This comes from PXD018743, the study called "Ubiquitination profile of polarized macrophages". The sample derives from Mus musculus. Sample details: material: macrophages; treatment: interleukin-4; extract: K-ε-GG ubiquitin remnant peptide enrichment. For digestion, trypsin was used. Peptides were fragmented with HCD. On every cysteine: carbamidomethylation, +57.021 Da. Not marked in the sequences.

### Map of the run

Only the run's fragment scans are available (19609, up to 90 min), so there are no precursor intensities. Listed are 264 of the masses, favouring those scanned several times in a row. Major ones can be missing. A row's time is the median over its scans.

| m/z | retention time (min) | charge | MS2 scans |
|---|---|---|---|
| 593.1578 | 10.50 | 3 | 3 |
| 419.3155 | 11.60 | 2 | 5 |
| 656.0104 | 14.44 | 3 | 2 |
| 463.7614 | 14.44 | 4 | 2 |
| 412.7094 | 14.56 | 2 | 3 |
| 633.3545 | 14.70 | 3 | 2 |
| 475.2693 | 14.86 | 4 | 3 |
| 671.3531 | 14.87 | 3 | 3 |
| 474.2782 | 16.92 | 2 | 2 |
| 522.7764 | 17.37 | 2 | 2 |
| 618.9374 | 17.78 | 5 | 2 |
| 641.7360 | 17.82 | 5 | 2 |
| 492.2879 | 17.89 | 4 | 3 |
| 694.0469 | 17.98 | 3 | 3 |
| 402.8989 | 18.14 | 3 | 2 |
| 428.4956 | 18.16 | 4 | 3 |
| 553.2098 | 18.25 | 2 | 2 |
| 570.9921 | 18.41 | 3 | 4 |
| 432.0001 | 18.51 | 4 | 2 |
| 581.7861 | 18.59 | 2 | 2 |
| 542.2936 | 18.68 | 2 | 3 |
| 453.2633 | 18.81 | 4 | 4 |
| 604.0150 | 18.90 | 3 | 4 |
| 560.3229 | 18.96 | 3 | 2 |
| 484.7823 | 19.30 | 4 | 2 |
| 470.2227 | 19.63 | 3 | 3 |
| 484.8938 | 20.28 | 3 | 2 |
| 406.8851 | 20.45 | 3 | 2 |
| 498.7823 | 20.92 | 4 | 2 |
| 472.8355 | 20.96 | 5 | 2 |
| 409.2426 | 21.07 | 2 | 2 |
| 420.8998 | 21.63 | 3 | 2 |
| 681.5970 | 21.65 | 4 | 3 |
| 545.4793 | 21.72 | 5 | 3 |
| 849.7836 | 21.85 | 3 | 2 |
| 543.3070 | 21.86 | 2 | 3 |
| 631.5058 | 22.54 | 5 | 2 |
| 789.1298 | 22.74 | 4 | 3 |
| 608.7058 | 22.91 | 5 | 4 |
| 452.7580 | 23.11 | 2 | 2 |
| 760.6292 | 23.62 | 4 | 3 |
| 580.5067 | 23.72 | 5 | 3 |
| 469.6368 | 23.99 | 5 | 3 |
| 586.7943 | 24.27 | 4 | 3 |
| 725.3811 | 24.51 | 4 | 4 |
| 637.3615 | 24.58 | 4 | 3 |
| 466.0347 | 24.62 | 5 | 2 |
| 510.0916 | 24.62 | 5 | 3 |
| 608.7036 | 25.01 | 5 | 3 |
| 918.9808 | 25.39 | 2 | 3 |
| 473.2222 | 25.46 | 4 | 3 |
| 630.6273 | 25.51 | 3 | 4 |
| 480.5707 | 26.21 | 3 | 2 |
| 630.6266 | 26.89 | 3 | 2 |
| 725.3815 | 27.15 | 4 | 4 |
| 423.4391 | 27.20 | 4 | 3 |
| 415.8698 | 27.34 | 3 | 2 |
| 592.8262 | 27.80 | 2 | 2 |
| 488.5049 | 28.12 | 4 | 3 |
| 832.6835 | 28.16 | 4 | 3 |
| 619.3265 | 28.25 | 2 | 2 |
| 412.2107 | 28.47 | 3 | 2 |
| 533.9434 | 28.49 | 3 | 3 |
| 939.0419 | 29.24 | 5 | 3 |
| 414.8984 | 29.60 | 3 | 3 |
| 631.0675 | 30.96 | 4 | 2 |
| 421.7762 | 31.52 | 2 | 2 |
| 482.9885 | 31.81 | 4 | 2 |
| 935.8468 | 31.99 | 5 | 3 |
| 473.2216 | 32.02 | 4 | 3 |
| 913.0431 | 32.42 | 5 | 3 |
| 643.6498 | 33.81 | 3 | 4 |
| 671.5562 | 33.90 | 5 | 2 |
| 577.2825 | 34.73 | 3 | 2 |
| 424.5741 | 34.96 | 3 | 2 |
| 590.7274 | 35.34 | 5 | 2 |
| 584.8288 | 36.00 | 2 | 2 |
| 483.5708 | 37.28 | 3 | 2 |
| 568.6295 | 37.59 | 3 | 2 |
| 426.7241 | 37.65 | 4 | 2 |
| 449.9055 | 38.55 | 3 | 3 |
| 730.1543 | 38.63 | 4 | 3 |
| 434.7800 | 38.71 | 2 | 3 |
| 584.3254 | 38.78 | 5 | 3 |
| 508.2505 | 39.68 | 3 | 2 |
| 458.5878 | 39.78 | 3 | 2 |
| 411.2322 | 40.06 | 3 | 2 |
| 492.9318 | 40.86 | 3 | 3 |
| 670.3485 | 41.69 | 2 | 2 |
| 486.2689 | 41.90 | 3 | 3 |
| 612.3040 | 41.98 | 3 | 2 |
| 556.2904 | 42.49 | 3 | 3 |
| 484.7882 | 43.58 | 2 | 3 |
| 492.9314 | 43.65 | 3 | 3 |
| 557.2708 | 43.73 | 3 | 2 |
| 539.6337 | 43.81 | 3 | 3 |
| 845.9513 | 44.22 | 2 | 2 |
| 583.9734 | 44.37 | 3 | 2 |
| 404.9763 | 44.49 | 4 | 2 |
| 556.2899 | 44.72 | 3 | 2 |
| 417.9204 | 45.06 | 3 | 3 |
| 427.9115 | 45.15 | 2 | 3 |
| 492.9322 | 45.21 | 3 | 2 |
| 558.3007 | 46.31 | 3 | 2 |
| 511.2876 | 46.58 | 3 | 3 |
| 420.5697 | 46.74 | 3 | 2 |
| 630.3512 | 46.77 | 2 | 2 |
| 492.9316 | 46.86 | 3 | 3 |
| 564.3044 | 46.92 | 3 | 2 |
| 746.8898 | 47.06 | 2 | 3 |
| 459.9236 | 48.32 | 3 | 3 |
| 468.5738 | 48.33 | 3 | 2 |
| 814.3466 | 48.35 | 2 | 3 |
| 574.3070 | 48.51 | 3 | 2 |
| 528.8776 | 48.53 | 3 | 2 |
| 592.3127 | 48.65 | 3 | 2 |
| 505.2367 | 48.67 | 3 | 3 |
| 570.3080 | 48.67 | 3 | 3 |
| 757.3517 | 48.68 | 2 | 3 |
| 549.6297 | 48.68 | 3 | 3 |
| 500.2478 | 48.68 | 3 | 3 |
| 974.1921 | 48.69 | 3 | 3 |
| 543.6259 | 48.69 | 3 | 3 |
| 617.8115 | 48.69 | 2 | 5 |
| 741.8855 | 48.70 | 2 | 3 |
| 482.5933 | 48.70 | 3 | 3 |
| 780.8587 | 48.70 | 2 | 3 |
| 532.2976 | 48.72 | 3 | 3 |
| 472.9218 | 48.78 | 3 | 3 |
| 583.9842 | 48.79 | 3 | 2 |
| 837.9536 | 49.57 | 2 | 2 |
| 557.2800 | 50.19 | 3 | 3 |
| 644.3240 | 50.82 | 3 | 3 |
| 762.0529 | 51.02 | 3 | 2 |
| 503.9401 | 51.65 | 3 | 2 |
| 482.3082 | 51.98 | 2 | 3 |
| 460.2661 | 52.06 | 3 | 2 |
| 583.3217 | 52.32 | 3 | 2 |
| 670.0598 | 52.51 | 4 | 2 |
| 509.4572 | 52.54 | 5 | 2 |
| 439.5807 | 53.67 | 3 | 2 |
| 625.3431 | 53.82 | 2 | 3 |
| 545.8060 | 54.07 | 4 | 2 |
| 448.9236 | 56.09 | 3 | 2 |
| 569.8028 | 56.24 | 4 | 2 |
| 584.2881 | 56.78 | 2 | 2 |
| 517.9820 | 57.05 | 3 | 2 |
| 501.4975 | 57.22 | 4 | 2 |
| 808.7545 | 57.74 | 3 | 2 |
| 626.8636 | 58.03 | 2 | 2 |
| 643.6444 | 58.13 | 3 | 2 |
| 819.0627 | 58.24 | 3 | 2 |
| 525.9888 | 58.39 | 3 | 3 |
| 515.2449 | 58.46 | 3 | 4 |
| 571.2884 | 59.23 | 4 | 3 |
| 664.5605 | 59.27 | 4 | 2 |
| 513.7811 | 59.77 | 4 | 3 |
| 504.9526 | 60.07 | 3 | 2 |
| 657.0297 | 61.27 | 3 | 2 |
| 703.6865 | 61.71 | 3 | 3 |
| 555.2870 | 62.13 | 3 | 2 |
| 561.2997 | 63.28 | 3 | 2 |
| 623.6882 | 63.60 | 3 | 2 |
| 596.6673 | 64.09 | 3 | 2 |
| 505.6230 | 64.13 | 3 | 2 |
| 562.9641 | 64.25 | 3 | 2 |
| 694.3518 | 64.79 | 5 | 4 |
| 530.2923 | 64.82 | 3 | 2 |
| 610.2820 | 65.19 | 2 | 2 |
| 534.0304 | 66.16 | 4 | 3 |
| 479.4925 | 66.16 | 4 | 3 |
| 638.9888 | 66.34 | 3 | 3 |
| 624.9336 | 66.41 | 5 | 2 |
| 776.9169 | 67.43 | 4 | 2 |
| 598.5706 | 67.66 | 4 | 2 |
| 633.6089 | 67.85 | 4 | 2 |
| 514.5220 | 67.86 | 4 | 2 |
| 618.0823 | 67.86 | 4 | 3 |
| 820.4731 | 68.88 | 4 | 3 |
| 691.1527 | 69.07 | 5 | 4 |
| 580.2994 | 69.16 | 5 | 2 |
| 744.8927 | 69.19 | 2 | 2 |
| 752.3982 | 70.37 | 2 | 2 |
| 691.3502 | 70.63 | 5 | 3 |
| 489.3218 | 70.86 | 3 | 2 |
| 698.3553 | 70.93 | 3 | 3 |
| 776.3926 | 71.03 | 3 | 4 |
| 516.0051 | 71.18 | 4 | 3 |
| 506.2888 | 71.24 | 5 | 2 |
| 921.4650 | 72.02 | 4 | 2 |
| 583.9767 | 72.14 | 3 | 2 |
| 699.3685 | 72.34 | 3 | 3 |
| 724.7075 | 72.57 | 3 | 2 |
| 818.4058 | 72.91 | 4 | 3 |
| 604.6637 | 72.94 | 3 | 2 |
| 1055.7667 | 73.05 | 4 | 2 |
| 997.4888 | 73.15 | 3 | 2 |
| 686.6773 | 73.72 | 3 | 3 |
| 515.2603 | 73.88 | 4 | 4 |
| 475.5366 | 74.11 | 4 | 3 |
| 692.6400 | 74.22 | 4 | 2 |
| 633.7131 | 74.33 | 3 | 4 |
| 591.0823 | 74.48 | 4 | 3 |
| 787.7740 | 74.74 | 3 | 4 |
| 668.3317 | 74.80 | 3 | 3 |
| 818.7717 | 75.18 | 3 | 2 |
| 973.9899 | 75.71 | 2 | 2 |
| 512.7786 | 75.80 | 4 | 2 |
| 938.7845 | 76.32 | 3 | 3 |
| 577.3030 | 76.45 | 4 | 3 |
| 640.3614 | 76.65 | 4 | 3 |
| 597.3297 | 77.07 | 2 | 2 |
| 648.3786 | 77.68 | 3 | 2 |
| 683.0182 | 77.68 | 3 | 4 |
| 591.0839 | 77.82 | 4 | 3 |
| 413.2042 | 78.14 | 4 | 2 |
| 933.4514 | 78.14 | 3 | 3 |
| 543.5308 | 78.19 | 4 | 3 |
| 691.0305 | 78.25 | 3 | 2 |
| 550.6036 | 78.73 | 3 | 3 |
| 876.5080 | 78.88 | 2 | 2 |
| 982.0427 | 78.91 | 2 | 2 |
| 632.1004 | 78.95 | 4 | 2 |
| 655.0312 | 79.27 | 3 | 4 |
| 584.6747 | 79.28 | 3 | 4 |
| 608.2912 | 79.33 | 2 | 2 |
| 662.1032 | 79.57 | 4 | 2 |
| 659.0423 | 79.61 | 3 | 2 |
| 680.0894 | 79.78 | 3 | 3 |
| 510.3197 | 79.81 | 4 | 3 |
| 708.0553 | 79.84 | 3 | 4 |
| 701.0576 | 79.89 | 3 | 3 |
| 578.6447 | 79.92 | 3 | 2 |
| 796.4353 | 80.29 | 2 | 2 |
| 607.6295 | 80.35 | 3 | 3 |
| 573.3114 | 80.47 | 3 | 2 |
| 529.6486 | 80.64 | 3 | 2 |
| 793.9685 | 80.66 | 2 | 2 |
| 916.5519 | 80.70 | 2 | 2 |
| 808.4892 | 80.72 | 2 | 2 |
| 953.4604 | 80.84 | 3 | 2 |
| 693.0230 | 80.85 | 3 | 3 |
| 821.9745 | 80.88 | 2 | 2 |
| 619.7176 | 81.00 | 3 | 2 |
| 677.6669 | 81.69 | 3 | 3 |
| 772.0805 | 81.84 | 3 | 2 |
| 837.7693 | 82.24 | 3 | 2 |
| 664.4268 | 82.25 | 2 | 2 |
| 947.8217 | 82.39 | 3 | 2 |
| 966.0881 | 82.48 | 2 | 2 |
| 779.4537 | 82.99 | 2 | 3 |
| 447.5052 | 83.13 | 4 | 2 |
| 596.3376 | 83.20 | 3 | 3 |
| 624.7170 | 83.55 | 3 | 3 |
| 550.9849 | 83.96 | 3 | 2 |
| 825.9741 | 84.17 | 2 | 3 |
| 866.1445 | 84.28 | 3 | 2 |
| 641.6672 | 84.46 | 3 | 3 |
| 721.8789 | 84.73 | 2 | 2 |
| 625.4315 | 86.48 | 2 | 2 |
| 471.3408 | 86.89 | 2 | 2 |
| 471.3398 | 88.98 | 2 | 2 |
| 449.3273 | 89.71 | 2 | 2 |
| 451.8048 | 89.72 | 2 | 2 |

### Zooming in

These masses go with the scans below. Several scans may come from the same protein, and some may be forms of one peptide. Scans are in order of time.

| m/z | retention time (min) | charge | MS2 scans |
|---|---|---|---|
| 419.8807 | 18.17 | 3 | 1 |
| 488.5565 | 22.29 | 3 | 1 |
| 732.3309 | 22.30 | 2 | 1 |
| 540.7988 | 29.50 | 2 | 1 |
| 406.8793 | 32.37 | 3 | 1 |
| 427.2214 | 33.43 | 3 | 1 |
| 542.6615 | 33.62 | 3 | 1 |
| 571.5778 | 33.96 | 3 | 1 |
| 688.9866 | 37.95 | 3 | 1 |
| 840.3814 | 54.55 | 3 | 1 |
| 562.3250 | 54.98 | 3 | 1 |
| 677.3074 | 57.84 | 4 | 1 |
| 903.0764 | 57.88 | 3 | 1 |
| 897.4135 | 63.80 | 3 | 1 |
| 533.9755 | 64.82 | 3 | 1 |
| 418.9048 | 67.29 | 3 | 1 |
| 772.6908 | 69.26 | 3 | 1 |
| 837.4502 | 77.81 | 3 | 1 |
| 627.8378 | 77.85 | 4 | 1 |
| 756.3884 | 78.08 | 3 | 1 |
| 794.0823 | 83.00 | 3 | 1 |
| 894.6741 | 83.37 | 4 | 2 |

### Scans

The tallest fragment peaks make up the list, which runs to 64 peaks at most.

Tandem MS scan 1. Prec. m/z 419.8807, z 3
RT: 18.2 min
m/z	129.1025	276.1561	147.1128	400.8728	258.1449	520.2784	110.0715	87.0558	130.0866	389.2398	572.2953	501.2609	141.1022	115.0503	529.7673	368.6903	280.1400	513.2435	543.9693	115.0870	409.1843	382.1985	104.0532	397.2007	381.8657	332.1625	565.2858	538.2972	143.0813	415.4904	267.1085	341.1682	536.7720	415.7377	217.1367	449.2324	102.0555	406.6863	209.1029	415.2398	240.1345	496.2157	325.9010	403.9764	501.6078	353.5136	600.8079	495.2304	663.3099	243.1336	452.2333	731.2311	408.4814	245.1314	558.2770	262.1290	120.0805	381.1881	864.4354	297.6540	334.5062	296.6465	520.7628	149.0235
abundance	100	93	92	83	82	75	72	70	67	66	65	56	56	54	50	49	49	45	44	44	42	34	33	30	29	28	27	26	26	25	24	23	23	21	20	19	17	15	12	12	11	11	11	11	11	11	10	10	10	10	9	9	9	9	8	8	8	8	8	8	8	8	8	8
Interpreted peaks:
ion	m/z
y1 +K	147.1128
y2 +E	276.1561
y3 +I	389.2398
y4 +M	520.2784
y8 2+	558.2770
b2 +AA	143.0813
b3 +H	280.1400
b4 +E	409.1843
b5 +S	496.2157
y1-H2O	129.1025
y1-NH3	130.0866
y2-H2O	258.1449
b3-H2O	262.1290
a2	115.0870
a4	381.1881
imm(E)	102.0555
imm(M)	104.0532
imm(H)	110.0715
Hits:
  AAHESK[+114.0429]MIEK (0.99)
From: Importin-7 (Ipo7, Q9EPL8)

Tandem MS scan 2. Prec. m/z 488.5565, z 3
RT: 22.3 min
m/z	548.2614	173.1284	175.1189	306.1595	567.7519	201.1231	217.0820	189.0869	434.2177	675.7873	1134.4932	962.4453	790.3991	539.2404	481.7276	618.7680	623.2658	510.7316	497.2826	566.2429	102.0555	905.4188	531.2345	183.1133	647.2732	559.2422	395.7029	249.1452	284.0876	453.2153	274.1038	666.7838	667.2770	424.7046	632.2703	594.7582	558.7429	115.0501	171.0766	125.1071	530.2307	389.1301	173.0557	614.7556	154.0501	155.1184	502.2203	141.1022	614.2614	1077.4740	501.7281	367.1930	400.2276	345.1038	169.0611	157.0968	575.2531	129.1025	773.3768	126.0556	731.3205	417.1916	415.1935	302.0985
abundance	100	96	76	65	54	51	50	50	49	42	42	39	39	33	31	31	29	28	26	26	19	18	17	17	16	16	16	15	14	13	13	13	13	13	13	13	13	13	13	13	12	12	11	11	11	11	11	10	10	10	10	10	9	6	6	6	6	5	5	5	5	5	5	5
Interpreted peaks:
ion	m/z
y1 +R	175.1189
y2 +M	306.1595
y3 +Q	434.2177
y4 +N	548.2614
y5 +K[+114.0429]	790.3991
y5 2+	395.7029
y6 +D	905.4188
y6 2+	453.2153
y7 +G	962.4453
y7 2+	481.7276
y8 +D	1077.4740
y8 2+	539.2404
y9 +G	1134.4932
y9 2+	567.7519
y10 2+ +E	632.2703
y11 2+ +S	675.7873
b2 +LS	201.1231
y3-NH3	417.1916
y4-NH3	531.2345
y5-NH3	773.3768
y8-H2O 2+	530.2307
y9-H2O 2+	558.7429
y10-H2O 2+	623.2658
y11-H2O 2+	666.7838
y11-NH3 2+	667.2770
b2-H2O	183.1133
a2	173.1284
internal GD	173.0557
internal SE-CO	189.0869
internal SE	217.0820
internal SEG	274.1038
internal EGD-H2O	284.0876
internal EGD	302.0985
internal GDGD	345.1038
internal SEGD	389.1301
internal GDK[+114.0429]	415.1935
imm(E)	102.0555
y9-H2O 2+ iso1	559.2422
Hits:
  LSEGDGDK[+114.0429]NQMR (0.99)
From: Ras-GEF domain-containing family member 1B (Rasgef1b, Q8JZL7)

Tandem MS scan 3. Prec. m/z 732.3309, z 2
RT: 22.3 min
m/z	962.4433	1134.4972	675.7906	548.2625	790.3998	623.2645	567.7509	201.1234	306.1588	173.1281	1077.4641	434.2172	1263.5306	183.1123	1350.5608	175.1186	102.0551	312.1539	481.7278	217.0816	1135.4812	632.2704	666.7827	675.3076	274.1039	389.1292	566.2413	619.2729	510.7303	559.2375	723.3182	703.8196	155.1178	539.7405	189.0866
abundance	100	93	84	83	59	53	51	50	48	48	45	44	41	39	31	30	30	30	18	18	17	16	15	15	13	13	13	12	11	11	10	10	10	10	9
Same neutral mass as scan 2, in a different charge state and at about the same time. Recurring here: that scan's y5, y7, y7 2+, y8, y9, y9 2+, y10 2+ and y11 2+.
Interpreted peaks:
ion	m/z
y1 +R	175.1186
y2 +M	306.1588
y3 +Q	434.2172
y4 +N	548.2625
y5 +K[+114.0429]	790.3998
y7 +GD	962.4433
y7 2+	481.7278
y8 +D	1077.4641
y9 +G	1134.4972
y9 2+	567.7509
y10 +E	1263.5306
y10 2+	632.2704
y11 +S	1350.5608
y11 2+	675.7906
b2 +LS	201.1234
b6	559.2375
y10-H2O 2+	623.2645
y11-H2O 2+	666.7827
b2-H2O	183.1123
b3-H2O	312.1539
a2	173.1281
prec-H2O 2+	723.3182
internal SE-CO	189.0866
internal SE	217.0816
internal SEG	274.1039
internal SEGD	389.1292
imm(E)	102.0551
Hits:
  LSEGDGDK[+114.0429]NQMR (0.99)
From: Ras-GEF domain-containing family member 1B (Rasgef1b, Q8JZL7)

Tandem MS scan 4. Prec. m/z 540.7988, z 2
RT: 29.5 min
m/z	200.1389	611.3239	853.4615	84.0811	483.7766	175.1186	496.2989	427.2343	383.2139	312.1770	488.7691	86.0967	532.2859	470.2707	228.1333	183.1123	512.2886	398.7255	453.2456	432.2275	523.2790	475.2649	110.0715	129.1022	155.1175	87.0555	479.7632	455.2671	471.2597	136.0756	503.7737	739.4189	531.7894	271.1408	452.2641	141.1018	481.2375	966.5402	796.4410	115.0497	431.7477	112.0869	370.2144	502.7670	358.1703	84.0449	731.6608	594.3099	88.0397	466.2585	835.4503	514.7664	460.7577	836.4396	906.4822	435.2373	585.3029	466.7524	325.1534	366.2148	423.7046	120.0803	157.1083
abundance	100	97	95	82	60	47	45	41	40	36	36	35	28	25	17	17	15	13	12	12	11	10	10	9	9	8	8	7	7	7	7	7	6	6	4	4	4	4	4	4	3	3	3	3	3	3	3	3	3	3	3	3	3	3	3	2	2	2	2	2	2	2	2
Interpreted peaks:
ion	m/z
y1 +R	175.1186
y2 +H	312.1770
y3 +A	383.2139
y4 +L	496.2989
y5 +D	611.3239
y6 +K[+114.0429]	853.4615
y6 2+	427.2343
y7 +L	966.5402
y7 2+	483.7766
b2 +NL	228.1333
b3 +K[+114.0429]	470.2707
b4 +D	585.3029
b7 +LAH	906.4822
y1-H2O	157.1083
y6-H2O	835.4503
y6-NH3	836.4396
y7-NH3 2+	475.2649
b3-H2O	452.2641
b3-NH3	453.2456
a1	87.0555
a2	200.1389
prec-H2O 2+	531.7894
prec-NH3 2+	532.2859
internal K[+114.0429]D	358.1703
imm(L/I)	86.0967
imm(D)	88.0397
imm(H)	110.0715
imm(R-NH3)	112.0869
Hits:
  NLK[+114.0429]DLAHR (0.99)
From: Ras-GEF domain-containing family member 1B (Rasgef1b, Q8JZL7)

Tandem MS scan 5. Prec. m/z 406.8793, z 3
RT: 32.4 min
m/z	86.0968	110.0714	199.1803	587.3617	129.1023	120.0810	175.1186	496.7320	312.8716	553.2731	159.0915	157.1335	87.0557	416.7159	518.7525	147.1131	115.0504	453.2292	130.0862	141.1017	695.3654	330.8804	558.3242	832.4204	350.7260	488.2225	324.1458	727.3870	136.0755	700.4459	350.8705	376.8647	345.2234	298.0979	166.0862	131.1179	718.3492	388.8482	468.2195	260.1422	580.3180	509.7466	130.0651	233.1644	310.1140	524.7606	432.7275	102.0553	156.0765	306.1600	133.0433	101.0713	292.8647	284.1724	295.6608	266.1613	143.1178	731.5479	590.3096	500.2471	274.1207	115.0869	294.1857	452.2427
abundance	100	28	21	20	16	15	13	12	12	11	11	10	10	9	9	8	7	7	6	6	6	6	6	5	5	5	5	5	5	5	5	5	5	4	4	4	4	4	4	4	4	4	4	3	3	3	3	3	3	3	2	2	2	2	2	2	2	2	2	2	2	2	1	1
Interpreted peaks:
ion	m/z
y1 +R	175.1186
y2 +M	306.1600
y3 +F	453.2292
y4 +K[+114.0429]	695.3654
y5 +H	832.4204
y5 2+	416.7159
y6 2+ +C	496.7320
y7 2+ +L	553.2731
y6-NH3 2+	488.2225
a2	199.1803
internal LC	274.1207
internal CH	298.0979
imm(L/I)	86.0968
imm(H)	110.0714
imm(F)	120.0810
imm(C(cam))	133.0433
Hits:
  ILCHK[+114.0429]FMR (0.99)
From: Actin-related protein 2/3 complex subunit 4 (Arpc4, P59999)

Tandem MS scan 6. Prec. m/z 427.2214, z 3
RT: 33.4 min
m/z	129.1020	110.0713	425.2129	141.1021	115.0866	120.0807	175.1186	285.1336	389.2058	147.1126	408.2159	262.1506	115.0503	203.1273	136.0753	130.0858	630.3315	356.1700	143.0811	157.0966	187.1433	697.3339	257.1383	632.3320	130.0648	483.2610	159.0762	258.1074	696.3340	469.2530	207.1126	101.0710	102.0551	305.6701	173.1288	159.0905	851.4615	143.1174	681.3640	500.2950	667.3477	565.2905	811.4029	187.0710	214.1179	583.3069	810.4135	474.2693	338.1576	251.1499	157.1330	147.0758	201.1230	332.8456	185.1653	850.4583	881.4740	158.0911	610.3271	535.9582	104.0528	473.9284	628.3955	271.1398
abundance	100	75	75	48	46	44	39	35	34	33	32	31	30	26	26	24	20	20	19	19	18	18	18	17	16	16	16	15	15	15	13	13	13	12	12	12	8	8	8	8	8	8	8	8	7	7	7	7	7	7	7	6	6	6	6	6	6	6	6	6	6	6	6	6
Interpreted peaks:
ion	m/z
y1 +R	175.1186
y2 +S	262.1506
y3 +Y	425.2129
y4 +K[+114.0429]	667.3477
y6 +SG	811.4029
b2 +HF	285.1336
b3 +A	356.1700
b4 +L	469.2530
y1-NH3	158.0911
b3-H2O	338.1576
a2	257.1383
imm(H)	110.0713
imm(F)	120.0807
imm(Y)	136.0753
Hits:
  HFALSGK[+114.0429]YSR (0.99)
From: SRSF protein kinase 2 (Srpk2, O54781)

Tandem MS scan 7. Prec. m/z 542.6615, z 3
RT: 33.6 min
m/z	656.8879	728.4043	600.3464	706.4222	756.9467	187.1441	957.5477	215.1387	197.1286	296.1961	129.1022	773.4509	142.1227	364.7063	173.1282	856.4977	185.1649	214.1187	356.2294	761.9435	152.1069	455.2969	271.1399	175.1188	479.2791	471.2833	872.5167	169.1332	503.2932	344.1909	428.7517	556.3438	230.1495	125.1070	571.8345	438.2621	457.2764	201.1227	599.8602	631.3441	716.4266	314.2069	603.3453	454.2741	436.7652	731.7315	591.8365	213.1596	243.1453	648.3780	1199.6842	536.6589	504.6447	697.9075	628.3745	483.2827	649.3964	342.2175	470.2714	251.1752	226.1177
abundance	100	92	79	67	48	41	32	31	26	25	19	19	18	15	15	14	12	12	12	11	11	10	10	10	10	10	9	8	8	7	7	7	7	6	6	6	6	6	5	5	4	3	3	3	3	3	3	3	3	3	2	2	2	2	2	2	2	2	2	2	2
Interpreted peaks:
ion	m/z
y1 +R	175.1188
y4 +SIQ	503.2932
y6 +PQ	728.4043
y6 2+	364.7063
y7 +K	856.4977
y7 2+	428.7517
y8 +T	957.5477
y8 2+	479.2791
y9 +K[+114.0429]	1199.6842
y9 2+	600.3464
y10 2+ +L	656.8879
y10 3+	438.2621
y11 2+ +V	706.4222
y11 3+	471.2833
y12 2+ +T	756.9467
b2 +LT	215.1387
b3 +V	314.2069
y4-H2O 2+	243.1453
y8-H2O 2+	470.2714
y9-NH3 2+	591.8365
y10-NH3 2+	648.3780
y11-NH3 2+	697.9075
b2-H2O	197.1286
b3-H2O	296.1961
a2	187.1441
prec-H2O 3+	536.6589
internal TV-CO	173.1282
internal VL-CO	185.1649
internal TV	201.1227
internal VL	213.1596
internal PQ	226.1177
internal TK	230.1495
internal K[+114.0429]T	344.1909
internal LK[+114.0429]	356.2294
internal VLK[+114.0429]	455.2969
internal LK[+114.0429]T	457.2764
internal TVLK[+114.0429]	556.3438
Hits:
  LTVLK[+114.0429]TKPQSIQR (0.99)
From: Ras-GEF domain-containing family member 1B (Rasgef1b, Q8JZL7)

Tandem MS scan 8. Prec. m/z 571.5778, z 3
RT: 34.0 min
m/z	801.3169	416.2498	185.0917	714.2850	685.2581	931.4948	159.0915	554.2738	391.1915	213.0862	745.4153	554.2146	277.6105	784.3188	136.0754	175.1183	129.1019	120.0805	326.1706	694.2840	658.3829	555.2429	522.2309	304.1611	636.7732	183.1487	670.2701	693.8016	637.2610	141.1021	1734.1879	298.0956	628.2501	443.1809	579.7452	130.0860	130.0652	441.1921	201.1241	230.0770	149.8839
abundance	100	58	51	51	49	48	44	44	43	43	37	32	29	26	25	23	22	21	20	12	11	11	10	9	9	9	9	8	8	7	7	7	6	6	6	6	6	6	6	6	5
Interpreted peaks:
ion	m/z
y1 +R	175.1183
y2 +E	304.1611
y3 +S	391.1915
y5 +CY	714.2850
y6 +S	801.3169
y7 2+ +K[+114.0429]	522.2309
y8 2+ +D	579.7452
y9 2+ +N	636.7732
y10 2+ +D	694.2840
b2 +DP	213.0862
b3 +L	326.1706
b4 +D	441.1921
b5 +N	555.2429
b6 +D	670.2701
y9-NH3 2+	628.2501
a2	185.0917
internal DN	230.0770
imm(Y)	136.0754
Hits:
  DPLDNDK[+114.0429]SCYSER (0.99)
From: Ras-GEF domain-containing family member 1B (Rasgef1b, Q8JZL7)

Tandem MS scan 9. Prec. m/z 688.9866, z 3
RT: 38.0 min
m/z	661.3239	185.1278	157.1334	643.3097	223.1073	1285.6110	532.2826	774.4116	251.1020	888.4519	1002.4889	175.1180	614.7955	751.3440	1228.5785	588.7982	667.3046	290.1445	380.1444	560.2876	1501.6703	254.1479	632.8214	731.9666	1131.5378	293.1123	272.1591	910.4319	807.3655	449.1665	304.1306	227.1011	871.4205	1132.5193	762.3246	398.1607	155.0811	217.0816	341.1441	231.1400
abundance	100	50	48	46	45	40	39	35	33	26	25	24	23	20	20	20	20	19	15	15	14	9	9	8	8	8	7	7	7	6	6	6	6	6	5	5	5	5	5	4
Interpreted peaks:
ion	m/z
y1 +R	175.1180
y2 +D	290.1445
y3 +K[+114.0429]	532.2826
y4 +E	661.3239
y5 +I	774.4116
y6 +N	888.4519
y7 +N	1002.4889
y8 +E	1131.5378
y9 +P	1228.5785
y9 2+	614.7955
y10 +G	1285.6110
y10 2+	643.3097
y12 +SE	1501.6703
y12 2+	751.3440
b2 +LA	185.1278
b3 +S	272.1591
y6-NH3	871.4205
b3-H2O	254.1479
b7-H2O	762.3246
a2	157.1334
internal GP	155.0811
internal ES	217.0816
internal SY-CO	223.1073
internal PE	227.1011
internal SY	251.1020
internal YE	293.1123
internal PEN	341.1441
internal SYE	380.1444
Hits:
  LASYESEGPENNIEK[+114.0429]DR (0.99)
From: Ras-GEF domain-containing family member 1B (Rasgef1b, Q8JZL7)

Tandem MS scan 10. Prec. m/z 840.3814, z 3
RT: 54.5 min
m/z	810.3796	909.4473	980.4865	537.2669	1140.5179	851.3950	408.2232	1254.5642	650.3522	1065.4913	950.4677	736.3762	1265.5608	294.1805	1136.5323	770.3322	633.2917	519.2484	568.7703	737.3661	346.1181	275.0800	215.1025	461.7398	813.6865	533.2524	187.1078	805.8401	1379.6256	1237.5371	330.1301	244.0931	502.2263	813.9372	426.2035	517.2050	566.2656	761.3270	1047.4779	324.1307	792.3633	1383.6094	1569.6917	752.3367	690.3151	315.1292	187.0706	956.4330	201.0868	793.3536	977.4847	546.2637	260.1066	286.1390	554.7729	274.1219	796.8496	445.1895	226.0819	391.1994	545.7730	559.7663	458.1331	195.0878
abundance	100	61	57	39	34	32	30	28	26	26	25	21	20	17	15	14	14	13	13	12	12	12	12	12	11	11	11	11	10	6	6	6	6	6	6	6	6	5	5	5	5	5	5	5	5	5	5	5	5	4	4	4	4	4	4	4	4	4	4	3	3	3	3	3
Interpreted peaks:
ion	m/z
y2 +FK	294.1805
y3 +N	408.2232
y4 +E	537.2669
y5 +I	650.3522
y6 +C	810.3796
y7 +V	909.4473
y8 +A	980.4865
y9 +C	1140.5179
y10 +N	1254.5642
y11 +E	1383.6094
y13 +DA	1569.6917
b2 +HG	195.0878
b3 +E	324.1307
b4 +K[+114.0429]	566.2656
b6 +GI	736.3762
b7 +D	851.3950
b7 2+	426.2035
b8 +V	950.4677
b9 +D	1065.4913
b9 2+	533.2524
b10 +A	1136.5323
b10 2+	568.7703
b11 +E	1265.5608
b11 2+	633.2917
b12 +N	1379.6256
b12 2+	690.3151
b13 2+ +C	770.3322
b14 2+ +A	805.8401
y3-NH3	391.1994
y4-H2O	519.2484
y6-H2O	792.3633
y6-NH3	793.3536
y10-NH3	1237.5371
b9-H2O	1047.4779
b10-H2O 2+	559.7663
b13-H2O 2+	761.3270
b14-H2O 2+	796.8496
internal GE	187.0706
internal DV-CO	187.1078
internal AE	201.0868
internal DV	215.1025
internal EN-H2O	226.0819
internal EN	244.0931
internal VC	260.1066
internal CI	274.1219
internal NC	275.0800
internal GID	286.1390
internal AEN	315.1292
internal DVD	330.1301
internal NCA	346.1181
internal NCAV	445.1895
internal CIEN	517.2050
Hits:
  HGEK[+114.0429]GIDVDAENCAVCIENFK (0.99)
From: E3 ubiquitin-protein ligase RNF149 (Rnf149, Q3U2C5)

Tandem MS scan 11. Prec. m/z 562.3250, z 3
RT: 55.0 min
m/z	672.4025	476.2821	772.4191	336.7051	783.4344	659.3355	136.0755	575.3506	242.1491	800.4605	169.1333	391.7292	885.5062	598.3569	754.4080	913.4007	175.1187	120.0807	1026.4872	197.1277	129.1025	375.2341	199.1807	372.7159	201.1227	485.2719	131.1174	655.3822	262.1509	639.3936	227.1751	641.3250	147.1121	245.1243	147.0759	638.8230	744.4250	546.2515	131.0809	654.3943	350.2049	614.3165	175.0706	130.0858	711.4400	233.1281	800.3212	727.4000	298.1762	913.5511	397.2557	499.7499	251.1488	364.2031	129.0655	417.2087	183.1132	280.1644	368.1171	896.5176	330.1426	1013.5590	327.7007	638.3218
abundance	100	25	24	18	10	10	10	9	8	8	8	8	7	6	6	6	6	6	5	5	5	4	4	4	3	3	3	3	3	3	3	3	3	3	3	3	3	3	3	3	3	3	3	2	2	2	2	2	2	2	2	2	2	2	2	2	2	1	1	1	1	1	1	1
Interpreted peaks:
ion	m/z
y1 +R	175.1187
y2 +S	262.1509
y3 +I	375.2341
y4 +T	476.2821
y5 +V	575.3506
y6 +P	672.4025
y6 2+	336.7051
y7 +Q	800.4605
y8 +L	913.5511
b2 +SS	175.0706
b3 +K[+114.0429]	417.2087
b4 +E	546.2515
b5 +L	659.3355
b6 +L	772.4191
b7 +L	885.5062
b8 +Q	1013.5590
y2-NH3	245.1243
y6-H2O	654.3943
y6-NH3	655.3822
y6-H2O 2+	327.7007
y7-NH3	783.4344
y7-H2O 2+	391.7292
y8-NH3	896.5176
b5-H2O	641.3250
b6-H2O	754.4080
a2	147.0759
a6	744.4250
internal PV-CO	169.1333
internal VT-H2O	183.1132
internal PV	197.1277
internal LL-CO	199.1807
internal VT	201.1227
internal LL	227.1751
internal LQ	242.1491
internal PVT-H2O	280.1644
internal PVT	298.1762
internal K[+114.0429]EL	485.2719
internal K[+114.0429]ELL	598.3569
Hits:
  SSK[+114.0429]ELLLQPVTISR (0.99)
From: Actin-related protein 2/3 complex subunit 4 (Arpc4, P59999)

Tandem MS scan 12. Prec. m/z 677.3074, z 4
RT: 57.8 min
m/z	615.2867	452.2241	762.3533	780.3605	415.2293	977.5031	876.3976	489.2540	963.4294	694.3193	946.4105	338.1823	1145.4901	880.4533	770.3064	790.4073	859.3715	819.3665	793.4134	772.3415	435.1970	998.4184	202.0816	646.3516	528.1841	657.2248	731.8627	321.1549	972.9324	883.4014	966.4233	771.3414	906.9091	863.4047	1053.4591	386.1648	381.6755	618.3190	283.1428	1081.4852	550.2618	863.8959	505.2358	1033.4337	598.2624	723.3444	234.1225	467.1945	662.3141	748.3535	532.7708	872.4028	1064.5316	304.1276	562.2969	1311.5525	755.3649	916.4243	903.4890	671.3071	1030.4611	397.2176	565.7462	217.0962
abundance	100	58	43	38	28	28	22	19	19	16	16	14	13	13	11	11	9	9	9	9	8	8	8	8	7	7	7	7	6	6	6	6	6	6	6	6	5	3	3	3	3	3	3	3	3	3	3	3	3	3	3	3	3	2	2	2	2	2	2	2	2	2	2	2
Interpreted peaks:
ion	m/z
y2 +YR	338.1823
y3 +N	452.2241
y4 +Y	615.2867
y5 +F	762.3533
y6 +N	876.3976
y7 +S	963.4294
b3 +TAK[+114.0429]	415.2293
b4 +F	562.2969
b6 +DI	790.4073
b7 +L	903.4890
b12 2+	780.3605
b14 2+ +PS	872.4028
b16 2+ +SN	972.9324
y2-NH3	321.1549
y3-NH3	435.1970
y4-NH3	598.2624
y6-NH3	859.3715
y7-NH3	946.4105
y8-NH3	1033.4337
y9-NH3 2+	565.7462
b3-H2O	397.2176
b14-H2O 2+	863.4047
b14-NH3 2+	863.8959
b15-H2O 2+	906.9091
internal SN	202.0816
internal PSSN	386.1648
internal K[+114.0429]FD	505.2358
internal HQM[+15.9949]D	528.1841
internal K[+114.0429]FDI	618.3190
Hits:
  TAK[+114.0429]FDILEHQM[+15.9949]DPSSNFYNYR (0.90)
From: Ras-GEF domain-containing family member 1B (Rasgef1b, Q8JZL7)

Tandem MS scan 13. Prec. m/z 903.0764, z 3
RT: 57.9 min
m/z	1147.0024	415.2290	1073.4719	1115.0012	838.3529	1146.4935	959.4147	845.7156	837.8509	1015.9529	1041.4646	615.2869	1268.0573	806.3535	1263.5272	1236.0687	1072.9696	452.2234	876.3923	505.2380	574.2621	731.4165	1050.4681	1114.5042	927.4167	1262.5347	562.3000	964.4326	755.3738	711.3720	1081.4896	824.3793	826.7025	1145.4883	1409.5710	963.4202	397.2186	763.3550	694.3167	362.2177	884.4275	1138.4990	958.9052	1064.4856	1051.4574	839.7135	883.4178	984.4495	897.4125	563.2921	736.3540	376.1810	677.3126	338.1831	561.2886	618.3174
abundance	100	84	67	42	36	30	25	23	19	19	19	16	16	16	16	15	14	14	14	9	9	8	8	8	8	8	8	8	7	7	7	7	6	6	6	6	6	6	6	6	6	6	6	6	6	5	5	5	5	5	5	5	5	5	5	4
Compared with scan 12, the neutral mass is about 1.01 Da heavier. The peaks in common include scan 12's b3, b4, y2, y3, y4, y6 and y7.
Interpreted peaks:
ion	m/z
y2 +YR	338.1831
y3 +N	452.2234
y4 +Y	615.2869
y6 +NF	876.3923
y7 +S	963.4202
y8 +S	1050.4681
y9 2+ +P	574.2621
y10 +D	1262.5347
y11 +M[+15.9949]	1409.5710
y13 2+ +HQ[+0.9840]	838.3529
y15 2+ +LE	959.4147
y16 2+ +I	1015.9529
y17 2+ +D	1073.4719
y18 2+ +F	1147.0024
y19 2+ +K[+114.0429]	1268.0573
y19 3+	845.7156
b3 +TAK[+114.0429]	415.2290
b4 +F	562.3000
b5 +D	677.3126
y17-CH4SO 2+	1041.4646
y18-CH4SO 2+	1115.0012
y18-NH3 2+	1138.4990
y19-CH4SO 2+	1236.0687
b3-H2O	397.2186
b16-H2O 2+	964.4326
prec-NH3 3+	897.4125
internal K[+114.0429]FD	505.2380
Hits:
  TAK[+114.0429]FDILEHQ[+0.9840]M[+15.9949]DPSSNFYNYR (0.75)
  TAK[+114.0429]FDILEHQM[+15.9949]DPSSNFYNYR isolated at M+1 (0.15)
Deamidation and a 13C precursor both add about 1 Da.
From: Ras-GEF domain-containing family member 1B (Rasgef1b, Q8JZL7)

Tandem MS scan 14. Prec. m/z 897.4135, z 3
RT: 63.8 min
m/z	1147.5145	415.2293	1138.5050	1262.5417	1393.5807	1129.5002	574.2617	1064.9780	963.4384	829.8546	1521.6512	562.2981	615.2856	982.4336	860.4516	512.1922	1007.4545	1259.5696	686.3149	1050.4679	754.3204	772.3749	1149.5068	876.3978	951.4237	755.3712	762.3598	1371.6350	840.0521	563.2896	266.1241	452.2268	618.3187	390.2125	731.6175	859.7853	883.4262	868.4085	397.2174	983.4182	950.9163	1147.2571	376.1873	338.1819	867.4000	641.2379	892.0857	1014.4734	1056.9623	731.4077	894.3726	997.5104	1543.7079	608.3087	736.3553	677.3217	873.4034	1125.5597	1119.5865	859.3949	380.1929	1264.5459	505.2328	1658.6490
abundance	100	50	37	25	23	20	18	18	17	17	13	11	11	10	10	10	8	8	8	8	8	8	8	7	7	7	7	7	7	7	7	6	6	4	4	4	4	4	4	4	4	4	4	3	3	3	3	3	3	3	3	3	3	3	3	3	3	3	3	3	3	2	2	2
Against scan 12, this peptide measures about 15.98 Da lighter. Recurring here: scan 12's b3, b4, y2, y3, y4, y5, y6 and y7. Shifted by that mass, divided by the ion's charge: scan 12's b12 2+ to 772.3749.
Interpreted peaks:
ion	m/z
y2 +YR	338.1819
y3 +N	452.2268
y4 +Y	615.2856
y5 +F	762.3598
y6 +N	876.3978
y7 +S	963.4384
y8 +S	1050.4679
y9 +P	1147.5145
y9 2+	574.2617
y10 +D	1262.5417
y11 +M	1393.5807
y12 +Q	1521.6512
y13 2+ +H	829.8546
y14 2+ +E	894.3726
y15 2+ +L	950.9163
y16 2+ +I	1007.4545
y17 2+ +D	1064.9780
y18 2+ +F	1138.5050
y19 2+ +K[+114.0429]	1259.5696
y19 3+	840.0521
b3 +TAK[+114.0429]	415.2293
b4 +F	562.2981
b5 +D	677.3217
b12	1543.7079
b12 2+	772.3749
y9-H2O	1129.5002
b3-H2O	397.2174
internal HQ	266.1241
internal FDI	376.1873
internal LEH	380.1929
internal K[+114.0429]F	390.2125
internal HQMD	512.1922
y15 2+ iso1	951.4237
Hits:
  TAK[+114.0429]FDILEHQMDPSSNFYNYR (0.99)
From: Ras-GEF domain-containing family member 1B (Rasgef1b, Q8JZL7)

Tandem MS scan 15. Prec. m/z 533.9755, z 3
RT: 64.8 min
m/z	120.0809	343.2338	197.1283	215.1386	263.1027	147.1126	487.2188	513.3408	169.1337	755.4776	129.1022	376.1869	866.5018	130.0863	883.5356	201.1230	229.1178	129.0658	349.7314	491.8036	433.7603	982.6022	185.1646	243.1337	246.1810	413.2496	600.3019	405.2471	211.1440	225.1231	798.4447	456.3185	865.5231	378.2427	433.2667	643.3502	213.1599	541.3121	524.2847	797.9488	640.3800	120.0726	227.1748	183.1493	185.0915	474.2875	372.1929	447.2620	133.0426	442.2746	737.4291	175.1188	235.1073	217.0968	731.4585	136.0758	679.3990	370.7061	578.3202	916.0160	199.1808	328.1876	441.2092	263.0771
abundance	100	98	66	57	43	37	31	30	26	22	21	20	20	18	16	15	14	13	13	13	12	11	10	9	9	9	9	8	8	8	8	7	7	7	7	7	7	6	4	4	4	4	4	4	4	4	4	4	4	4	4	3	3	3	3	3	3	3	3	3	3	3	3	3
Interpreted peaks:
ion	m/z
y1 +K	147.1126
y2 +V	246.1810
y3 +P	343.2338
y4 +I	456.3185
y5 +G	513.3408
y6 +K[+114.0429]	755.4776
y6 2+	378.2427
y7 +Q	883.5356
y7 2+	442.2746
y8 +V	982.6022
y8 2+	491.8036
y11 2+ +FDL	679.3990
b2 +EI	243.1337
y1-H2O	129.1022
y1-NH3	130.0863
y7-NH3	866.5018
y7-NH3 2+	433.7603
b2-H2O	225.1231
b3-H2O	372.1929
b4-H2O	487.2188
b5-H2O	600.3019
a2	215.1386
internal PV-CO	169.1337
internal IP-CO	183.1493
internal LV-CO	185.1646
internal PV	197.1283
internal DL-CO	201.1230
internal IP	211.1440
internal LV	213.1599
internal DL	229.1178
internal FD-CO	235.1073
internal FD	263.1027
internal DLV	328.1876
internal IFD	376.1869
internal K[+114.0429]GI	413.2496
internal QK[+114.0429]GI	541.3121
imm(F)	120.0809
Hits:
  EIFDLVQK[+114.0429]GIPVK (0.99)
From: E3 ubiquitin-protein ligase RNF149 (Rnf149, Q3U2C5)

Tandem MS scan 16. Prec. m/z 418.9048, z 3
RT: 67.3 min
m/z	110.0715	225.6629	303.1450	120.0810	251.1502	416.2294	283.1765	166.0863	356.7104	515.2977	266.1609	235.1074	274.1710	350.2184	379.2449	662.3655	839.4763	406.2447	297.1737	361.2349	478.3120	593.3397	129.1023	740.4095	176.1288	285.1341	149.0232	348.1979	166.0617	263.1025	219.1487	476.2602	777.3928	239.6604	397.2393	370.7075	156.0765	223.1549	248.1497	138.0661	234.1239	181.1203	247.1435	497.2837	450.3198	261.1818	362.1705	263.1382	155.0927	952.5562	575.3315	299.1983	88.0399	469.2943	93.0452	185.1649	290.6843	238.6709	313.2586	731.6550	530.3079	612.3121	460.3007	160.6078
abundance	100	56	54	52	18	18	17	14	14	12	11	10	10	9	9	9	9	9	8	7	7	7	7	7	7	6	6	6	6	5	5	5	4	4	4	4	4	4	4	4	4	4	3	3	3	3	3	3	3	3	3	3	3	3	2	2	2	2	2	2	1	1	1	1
Interpreted peaks:
ion	m/z
y1 +F	166.0863
y2 +H	303.1450
y3 +I	416.2294
y4 +V	515.2977
y5 +F	662.3655
y6 +D	777.3928
b2 +HK	266.1609
b3 +L	379.2449
b4 +V	478.3120
b4 2+	239.6604
b5 +D	593.3397
b5 2+	297.1737
b6 +F	740.4095
b6 2+	370.7075
b7 +V	839.4763
b8 +I	952.5562
y2-H2O	285.1341
y4-H2O	497.2837
b2-H2O	248.1497
b3-H2O	361.2349
b3-H2O 2+	181.1203
b4-H2O	460.3007
b5-H2O	575.3315
a4	450.3198
internal FV-CO	219.1487
internal IH-CO	223.1549
internal DF-CO	235.1074
internal FV	247.1435
internal IH	251.1502
internal DF	263.1025
internal VIH	350.2184
internal VDF	362.1705
imm(D)	88.0399
imm(H)	110.0715
imm(F)	120.0810
Hits:
  HKLVDFVIHF (0.99)
From: Actin-related protein 2/3 complex subunit 4 (Arpc4, P59999)

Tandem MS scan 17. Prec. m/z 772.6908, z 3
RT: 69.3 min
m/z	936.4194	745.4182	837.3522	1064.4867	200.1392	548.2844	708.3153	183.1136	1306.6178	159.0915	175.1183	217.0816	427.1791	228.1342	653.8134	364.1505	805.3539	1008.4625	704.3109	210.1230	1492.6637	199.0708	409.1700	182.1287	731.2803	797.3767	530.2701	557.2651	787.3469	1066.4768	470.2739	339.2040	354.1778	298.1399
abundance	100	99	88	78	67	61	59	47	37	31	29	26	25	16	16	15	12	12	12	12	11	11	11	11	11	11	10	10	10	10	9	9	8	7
Interpreted peaks:
ion	m/z
y1 +R	175.1183
y4 +PFE	548.2844
y5 +C	708.3153
y6 +E	837.3522
y7 +V	936.4194
y8 +Q	1064.4867
y9 +K[+114.0429]	1306.6178
y9 2+	653.8134
y11 2+ +TW	797.3767
b2 +QV	228.1342
y4-H2O	530.2701
b2-H2O	210.1230
b3-NH3	298.1399
b4-NH3	427.1791
b6-H2O	704.3109
b7-H2O	805.3539
a2	200.1392
internal SE-H2O	199.0708
internal SE	217.0816
internal SEF	364.1505
internal K[+114.0429]QV	470.2739
imm(W)	159.0915
Hits:
  QVSEFMTWK[+114.0429]QVECPFER isolated at M+1 (0.99)
From: Ras-GEF domain-containing family member 1B (Rasgef1b, Q8JZL7)

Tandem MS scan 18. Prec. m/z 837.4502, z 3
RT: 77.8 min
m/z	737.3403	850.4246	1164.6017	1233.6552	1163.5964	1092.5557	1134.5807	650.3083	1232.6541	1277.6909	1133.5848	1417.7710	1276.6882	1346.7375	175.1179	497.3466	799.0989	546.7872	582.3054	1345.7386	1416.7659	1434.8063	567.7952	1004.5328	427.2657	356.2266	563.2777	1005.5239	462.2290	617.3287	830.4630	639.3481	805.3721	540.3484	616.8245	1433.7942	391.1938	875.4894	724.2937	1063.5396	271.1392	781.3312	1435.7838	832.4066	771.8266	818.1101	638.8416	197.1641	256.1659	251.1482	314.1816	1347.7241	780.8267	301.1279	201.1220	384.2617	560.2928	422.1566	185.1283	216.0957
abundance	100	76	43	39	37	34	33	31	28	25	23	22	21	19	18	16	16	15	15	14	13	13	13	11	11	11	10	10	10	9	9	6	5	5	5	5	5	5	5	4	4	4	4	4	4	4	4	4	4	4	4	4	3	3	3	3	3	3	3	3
Interpreted peaks:
ion	m/z
y1 +R	175.1179
y3 +TD	391.1938
y4 +A	462.2290
y5 +T	563.2777
y6 +S	650.3083
y7 +S	737.3403
y8 +L	850.4246
y9 +K[+114.0429]	1092.5557
y9 2+	546.7872
y10 +A	1163.5964
y10 2+	582.3054
y11 +L	1276.6882
y11 2+	638.8416
b4	384.2617
b5 +L	497.3466
b8 +SQY	875.4894
b9 +E	1004.5328
b10 +E	1133.5848
b11 +V	1232.6541
b11 2+	616.8245
b12 +L	1345.7386
b13 +A	1416.7659
y8-H2O	832.4066
internal LA	185.1283
internal LS	201.1220
internal SQ	216.0957
internal LAA	256.1659
internal AK[+114.0429]	314.1816
internal K[+114.0429]L	356.2266
internal YEE	422.1566
internal LAK[+114.0429]	427.2657
internal LAK[+114.0429]L	540.3484
b11 2+ iso1	617.3287
y11 2+ iso1	639.3481
b10 iso1	1134.5807
y10 iso1	1164.6017
b11 iso1	1233.6552
y11 iso1	1277.6909
b12 iso1	1346.7375
b13 iso1	1417.7710
Hits:
  KLAALSQYEEVLAK[+114.0429]LSSTATDR isolated at M+2 (0.99)
From: Ras-GEF domain-containing family member 1B (Rasgef1b, Q8JZL7)

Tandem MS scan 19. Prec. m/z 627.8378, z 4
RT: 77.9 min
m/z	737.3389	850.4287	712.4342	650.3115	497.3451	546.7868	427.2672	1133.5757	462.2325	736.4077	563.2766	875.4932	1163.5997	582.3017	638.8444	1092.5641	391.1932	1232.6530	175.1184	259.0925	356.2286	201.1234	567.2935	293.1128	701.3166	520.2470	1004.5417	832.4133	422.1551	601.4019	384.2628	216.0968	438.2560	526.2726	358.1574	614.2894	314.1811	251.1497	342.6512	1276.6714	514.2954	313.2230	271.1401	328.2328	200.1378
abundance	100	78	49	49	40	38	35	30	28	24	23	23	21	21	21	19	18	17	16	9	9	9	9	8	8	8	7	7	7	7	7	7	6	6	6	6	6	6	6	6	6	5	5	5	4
Interpreted peaks:
ion	m/z
y1 +R	175.1184
y3 +TD	391.1932
y4 +A	462.2325
y5 +T	563.2766
y6 +S	650.3115
y7 +S	737.3389
y8 +L	850.4287
y9 +K[+114.0429]	1092.5641
y9 2+	546.7868
y10 +A	1163.5997
y10 2+	582.3017
y11 +L	1276.6714
y11 2+	638.8444
b3 +KLA	313.2230
b4 +A	384.2628
b5 +L	497.3451
b7 +SQ	712.4342
b8 +Y	875.4932
b8 2+	438.2560
b9 +E	1004.5417
b10 +E	1133.5757
b10 2+	567.2935
b11 +V	1232.6530
y8-H2O	832.4133
internal LS	201.1234
internal SQ	216.0968
internal EE	259.0925
internal YE	293.1128
internal AK[+114.0429]	314.1811
internal K[+114.0429]L-CO	328.2328
internal K[+114.0429]L	356.2286
internal EEV	358.1574
internal YEE	422.1551
internal LAK[+114.0429]	427.2672
internal AK[+114.0429]LS	514.2954
Hits:
  KLAALSQYEEVLAK[+114.0429]LSSTATDR (0.99)
From: Ras-GEF domain-containing family member 1B (Rasgef1b, Q8JZL7)

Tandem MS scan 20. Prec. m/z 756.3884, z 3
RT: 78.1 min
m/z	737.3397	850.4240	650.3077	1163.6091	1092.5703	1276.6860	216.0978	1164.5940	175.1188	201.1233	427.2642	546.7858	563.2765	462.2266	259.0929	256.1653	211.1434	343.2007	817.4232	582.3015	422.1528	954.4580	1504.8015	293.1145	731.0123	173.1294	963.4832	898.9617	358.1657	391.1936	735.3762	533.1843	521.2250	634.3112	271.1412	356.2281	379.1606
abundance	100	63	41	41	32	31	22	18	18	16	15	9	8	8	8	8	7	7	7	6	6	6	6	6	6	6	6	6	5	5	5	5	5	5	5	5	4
Compared with scan 19, this peptide measures about 241.18 Da lighter. The peaks in common include scan 19's y6, y7, y8, y9, y9 2+, y10, y10 2+ and y11. Shifted by that mass: scan 19's b5 to 256.1653 (b3 here), b8 to 634.3112 (b6 here).
Interpreted peaks:
ion	m/z
y1 +R	175.1188
y3 +TD	391.1936
y4 +A	462.2266
y5 +T	563.2765
y6 +S	650.3077
y7 +S	737.3397
y8 +L	850.4240
y9 +K[+114.0429]	1092.5703
y9 2+	546.7858
y10 +A	1163.6091
y10 2+	582.3015
y11 +L	1276.6860
y13 +EV	1504.8015
y14 2+ +E	817.4232
y15 2+ +Y	898.9617
b3 +AAL	256.1653
b4 +S	343.2007
b6 +QY	634.3112
y16-NH3 2+	954.4580
internal LS-CO	173.1294
internal LS	201.1233
internal SQ	216.0978
internal EE	259.0929
internal YE	293.1145
internal K[+114.0429]L	356.2281
internal SQY	379.1606
internal YEE	422.1528
internal LAK[+114.0429]	427.2642
internal YEEV	521.2250
Hits:
  AALSQYEEVLAK[+114.0429]LSSTATDR (0.99)
From: Ras-GEF domain-containing family member 1B (Rasgef1b, Q8JZL7)

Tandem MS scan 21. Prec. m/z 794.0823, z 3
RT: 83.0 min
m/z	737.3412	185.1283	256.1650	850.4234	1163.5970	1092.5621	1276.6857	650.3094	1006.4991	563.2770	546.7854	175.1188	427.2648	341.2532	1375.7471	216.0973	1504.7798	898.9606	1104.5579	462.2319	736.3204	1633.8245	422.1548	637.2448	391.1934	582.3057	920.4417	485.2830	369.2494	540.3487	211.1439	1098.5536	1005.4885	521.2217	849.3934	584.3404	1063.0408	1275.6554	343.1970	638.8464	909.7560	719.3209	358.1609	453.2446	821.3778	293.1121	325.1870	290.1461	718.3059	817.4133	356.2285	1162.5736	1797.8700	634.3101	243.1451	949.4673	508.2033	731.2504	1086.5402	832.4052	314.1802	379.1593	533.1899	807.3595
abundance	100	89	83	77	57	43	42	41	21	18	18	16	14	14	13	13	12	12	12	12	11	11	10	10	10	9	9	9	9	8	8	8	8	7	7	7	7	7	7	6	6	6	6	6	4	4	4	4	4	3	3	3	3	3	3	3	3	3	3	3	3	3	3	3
Relative to scan 20, the neutral mass is about 113.08 Da heavier. Shared peaks include that scan's y7, y8, y9, y9 2+, y10, y10 2+, y11 and y15 2+. Moved by the same mass: that scan's b3 to 369.2494 (b4 here).
Interpreted peaks:
ion	m/z
y1 +R	175.1188
y2 +D	290.1461
y3 +T	391.1934
y4 +A	462.2319
y5 +T	563.2770
y6 +S	650.3094
y7 +S	737.3412
y8 +L	850.4234
y9 +K[+114.0429]	1092.5621
y9 2+	546.7854
y10 +A	1163.5970
y10 2+	582.3057
y11 +L	1276.6857
y11 2+	638.8464
y12 +V	1375.7471
y14 +EE	1633.8245
y15 2+ +Y	898.9606
y17 2+ +SQ	1006.4991
y18 2+ +L	1063.0408
y19 2+ +A	1098.5536
b2 +LA	185.1283
b3 +A	256.1650
b4 +L	369.2494
b6 +SQ	584.3404
b9 +YEE	1005.4885
b10 +V	1104.5579
b10-H2O	1086.5402
a4	341.2532
internal SQ	216.0973
internal YE	293.1121
internal AK[+114.0429]	314.1802
internal AALS	343.1970
internal K[+114.0429]L	356.2285
internal EEV	358.1609
internal SQY	379.1593
internal YEE	422.1548
internal LAK[+114.0429]	427.2648
internal SQYE	508.2033
internal YEEV	521.2217
internal LAK[+114.0429]L	540.3487
Hits:
  LAALSQYEEVLAK[+114.0429]LSSTATDR (0.99)
From: Ras-GEF domain-containing family member 1B (Rasgef1b, Q8JZL7)

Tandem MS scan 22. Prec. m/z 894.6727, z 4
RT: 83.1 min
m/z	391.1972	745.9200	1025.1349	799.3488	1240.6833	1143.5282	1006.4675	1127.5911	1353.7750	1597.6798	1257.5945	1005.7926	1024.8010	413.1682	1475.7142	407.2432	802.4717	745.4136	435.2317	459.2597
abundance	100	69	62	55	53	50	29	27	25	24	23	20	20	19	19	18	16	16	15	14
Interpreted peaks:
ion	m/z
y12	1597.6798
y12 2+	799.3488
y18 2+	1143.5282
y24 3+	1005.7926
y25 3+ +G	1024.8010
b3 +LNY	391.1972
internal GPEE	413.1682
y25 3+ iso1	1025.1349
Hits:
  LNYIGPEEFVQAFVQKDPLDNDK[+114.0429]SCYSER (0.60)
From: Ras-GEF domain-containing family member 1B (Rasgef1b, Q8JZL7), if the peptide is right

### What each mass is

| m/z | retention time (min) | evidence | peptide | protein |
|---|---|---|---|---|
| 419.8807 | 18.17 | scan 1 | AAHESK[+114.0429]MIEK | Ipo7 |
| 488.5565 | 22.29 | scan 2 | LSEGDGDK[+114.0429]NQMR | Rasgef1b |
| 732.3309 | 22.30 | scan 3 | LSEGDGDK[+114.0429]NQMR | Rasgef1b |
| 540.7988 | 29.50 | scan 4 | NLK[+114.0429]DLAHR | Rasgef1b |
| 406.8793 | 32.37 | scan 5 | ILCHK[+114.0429]FMR | Arpc4 |
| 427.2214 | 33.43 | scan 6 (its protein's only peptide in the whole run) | HFALSGK[+114.0429]YSR | Srpk2 (rests on one peptide) |
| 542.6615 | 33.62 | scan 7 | LTVLK[+114.0429]TKPQSIQR | Rasgef1b |
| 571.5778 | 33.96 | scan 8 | DPLDNDK[+114.0429]SCYSER | Rasgef1b |
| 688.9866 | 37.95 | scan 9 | LASYESEGPENNIEK[+114.0429]DR | Rasgef1b |
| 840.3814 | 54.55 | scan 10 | HGEK[+114.0429]GIDVDAENCAVCIENFK | Rnf149 |
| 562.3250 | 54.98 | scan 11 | SSK[+114.0429]ELLLQPVTISR | Arpc4 |
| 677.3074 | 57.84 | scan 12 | TAK[+114.0429]FDILEHQM[+15.9949]DPSSNFYNYR | Rasgef1b |
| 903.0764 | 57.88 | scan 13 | TAK[+114.0429]FDILEHQ[+0.9840]M[+15.9949]DPSSNFYNYR (uncertain) | Rasgef1b |
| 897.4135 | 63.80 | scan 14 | TAK[+114.0429]FDILEHQMDPSSNFYNYR | Rasgef1b |
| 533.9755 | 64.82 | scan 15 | EIFDLVQK[+114.0429]GIPVK | Rnf149 |
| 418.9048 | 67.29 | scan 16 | HKLVDFVIHF | Arpc4 |
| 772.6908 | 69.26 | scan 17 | QVSEFMTWK[+114.0429]QVECPFER isolated at M+1 | Rasgef1b |
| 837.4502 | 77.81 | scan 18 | KLAALSQYEEVLAK[+114.0429]LSSTATDR isolated at M+2 | Rasgef1b |
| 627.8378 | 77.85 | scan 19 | KLAALSQYEEVLAK[+114.0429]LSSTATDR | Rasgef1b |
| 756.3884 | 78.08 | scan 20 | AALSQYEEVLAK[+114.0429]LSSTATDR | Rasgef1b |
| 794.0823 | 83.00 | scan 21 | LAALSQYEEVLAK[+114.0429]LSSTATDR | Rasgef1b |
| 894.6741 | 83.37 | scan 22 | LNYIGPEEFVQAFVQKDPLDNDK[+114.0429]SCYSER (uncertain) | Rasgef1b, if the peptide is right |

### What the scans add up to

- Scans 2, 3, 4, 7, 8, 9, 12, 13, 14, 17, 18, 19, 20 and 21: 10 peptides of Ras-GEF domain-containing family member 1B (Rasgef1b, Q8JZL7). These scans cover residues 93-104, 133-140, 163-197, 237-249, 329-349, 408-424 and 445-461 of its 473 residues. Scan 22 may belong here too.
- Scans 5, 11 and 16: 3 peptides of Actin-related protein 2/3 complex subunit 4 (Arpc4, P59999). These scans cover residues 42-55, 85-92 and 129-138 of its 168 residues.
- Scans 10 and 15: 2 peptides of E3 ubiquitin-protein ligase RNF149 (Rnf149, Q3U2C5). These scans cover residues 166-178 and 253-273 of its 394 residues.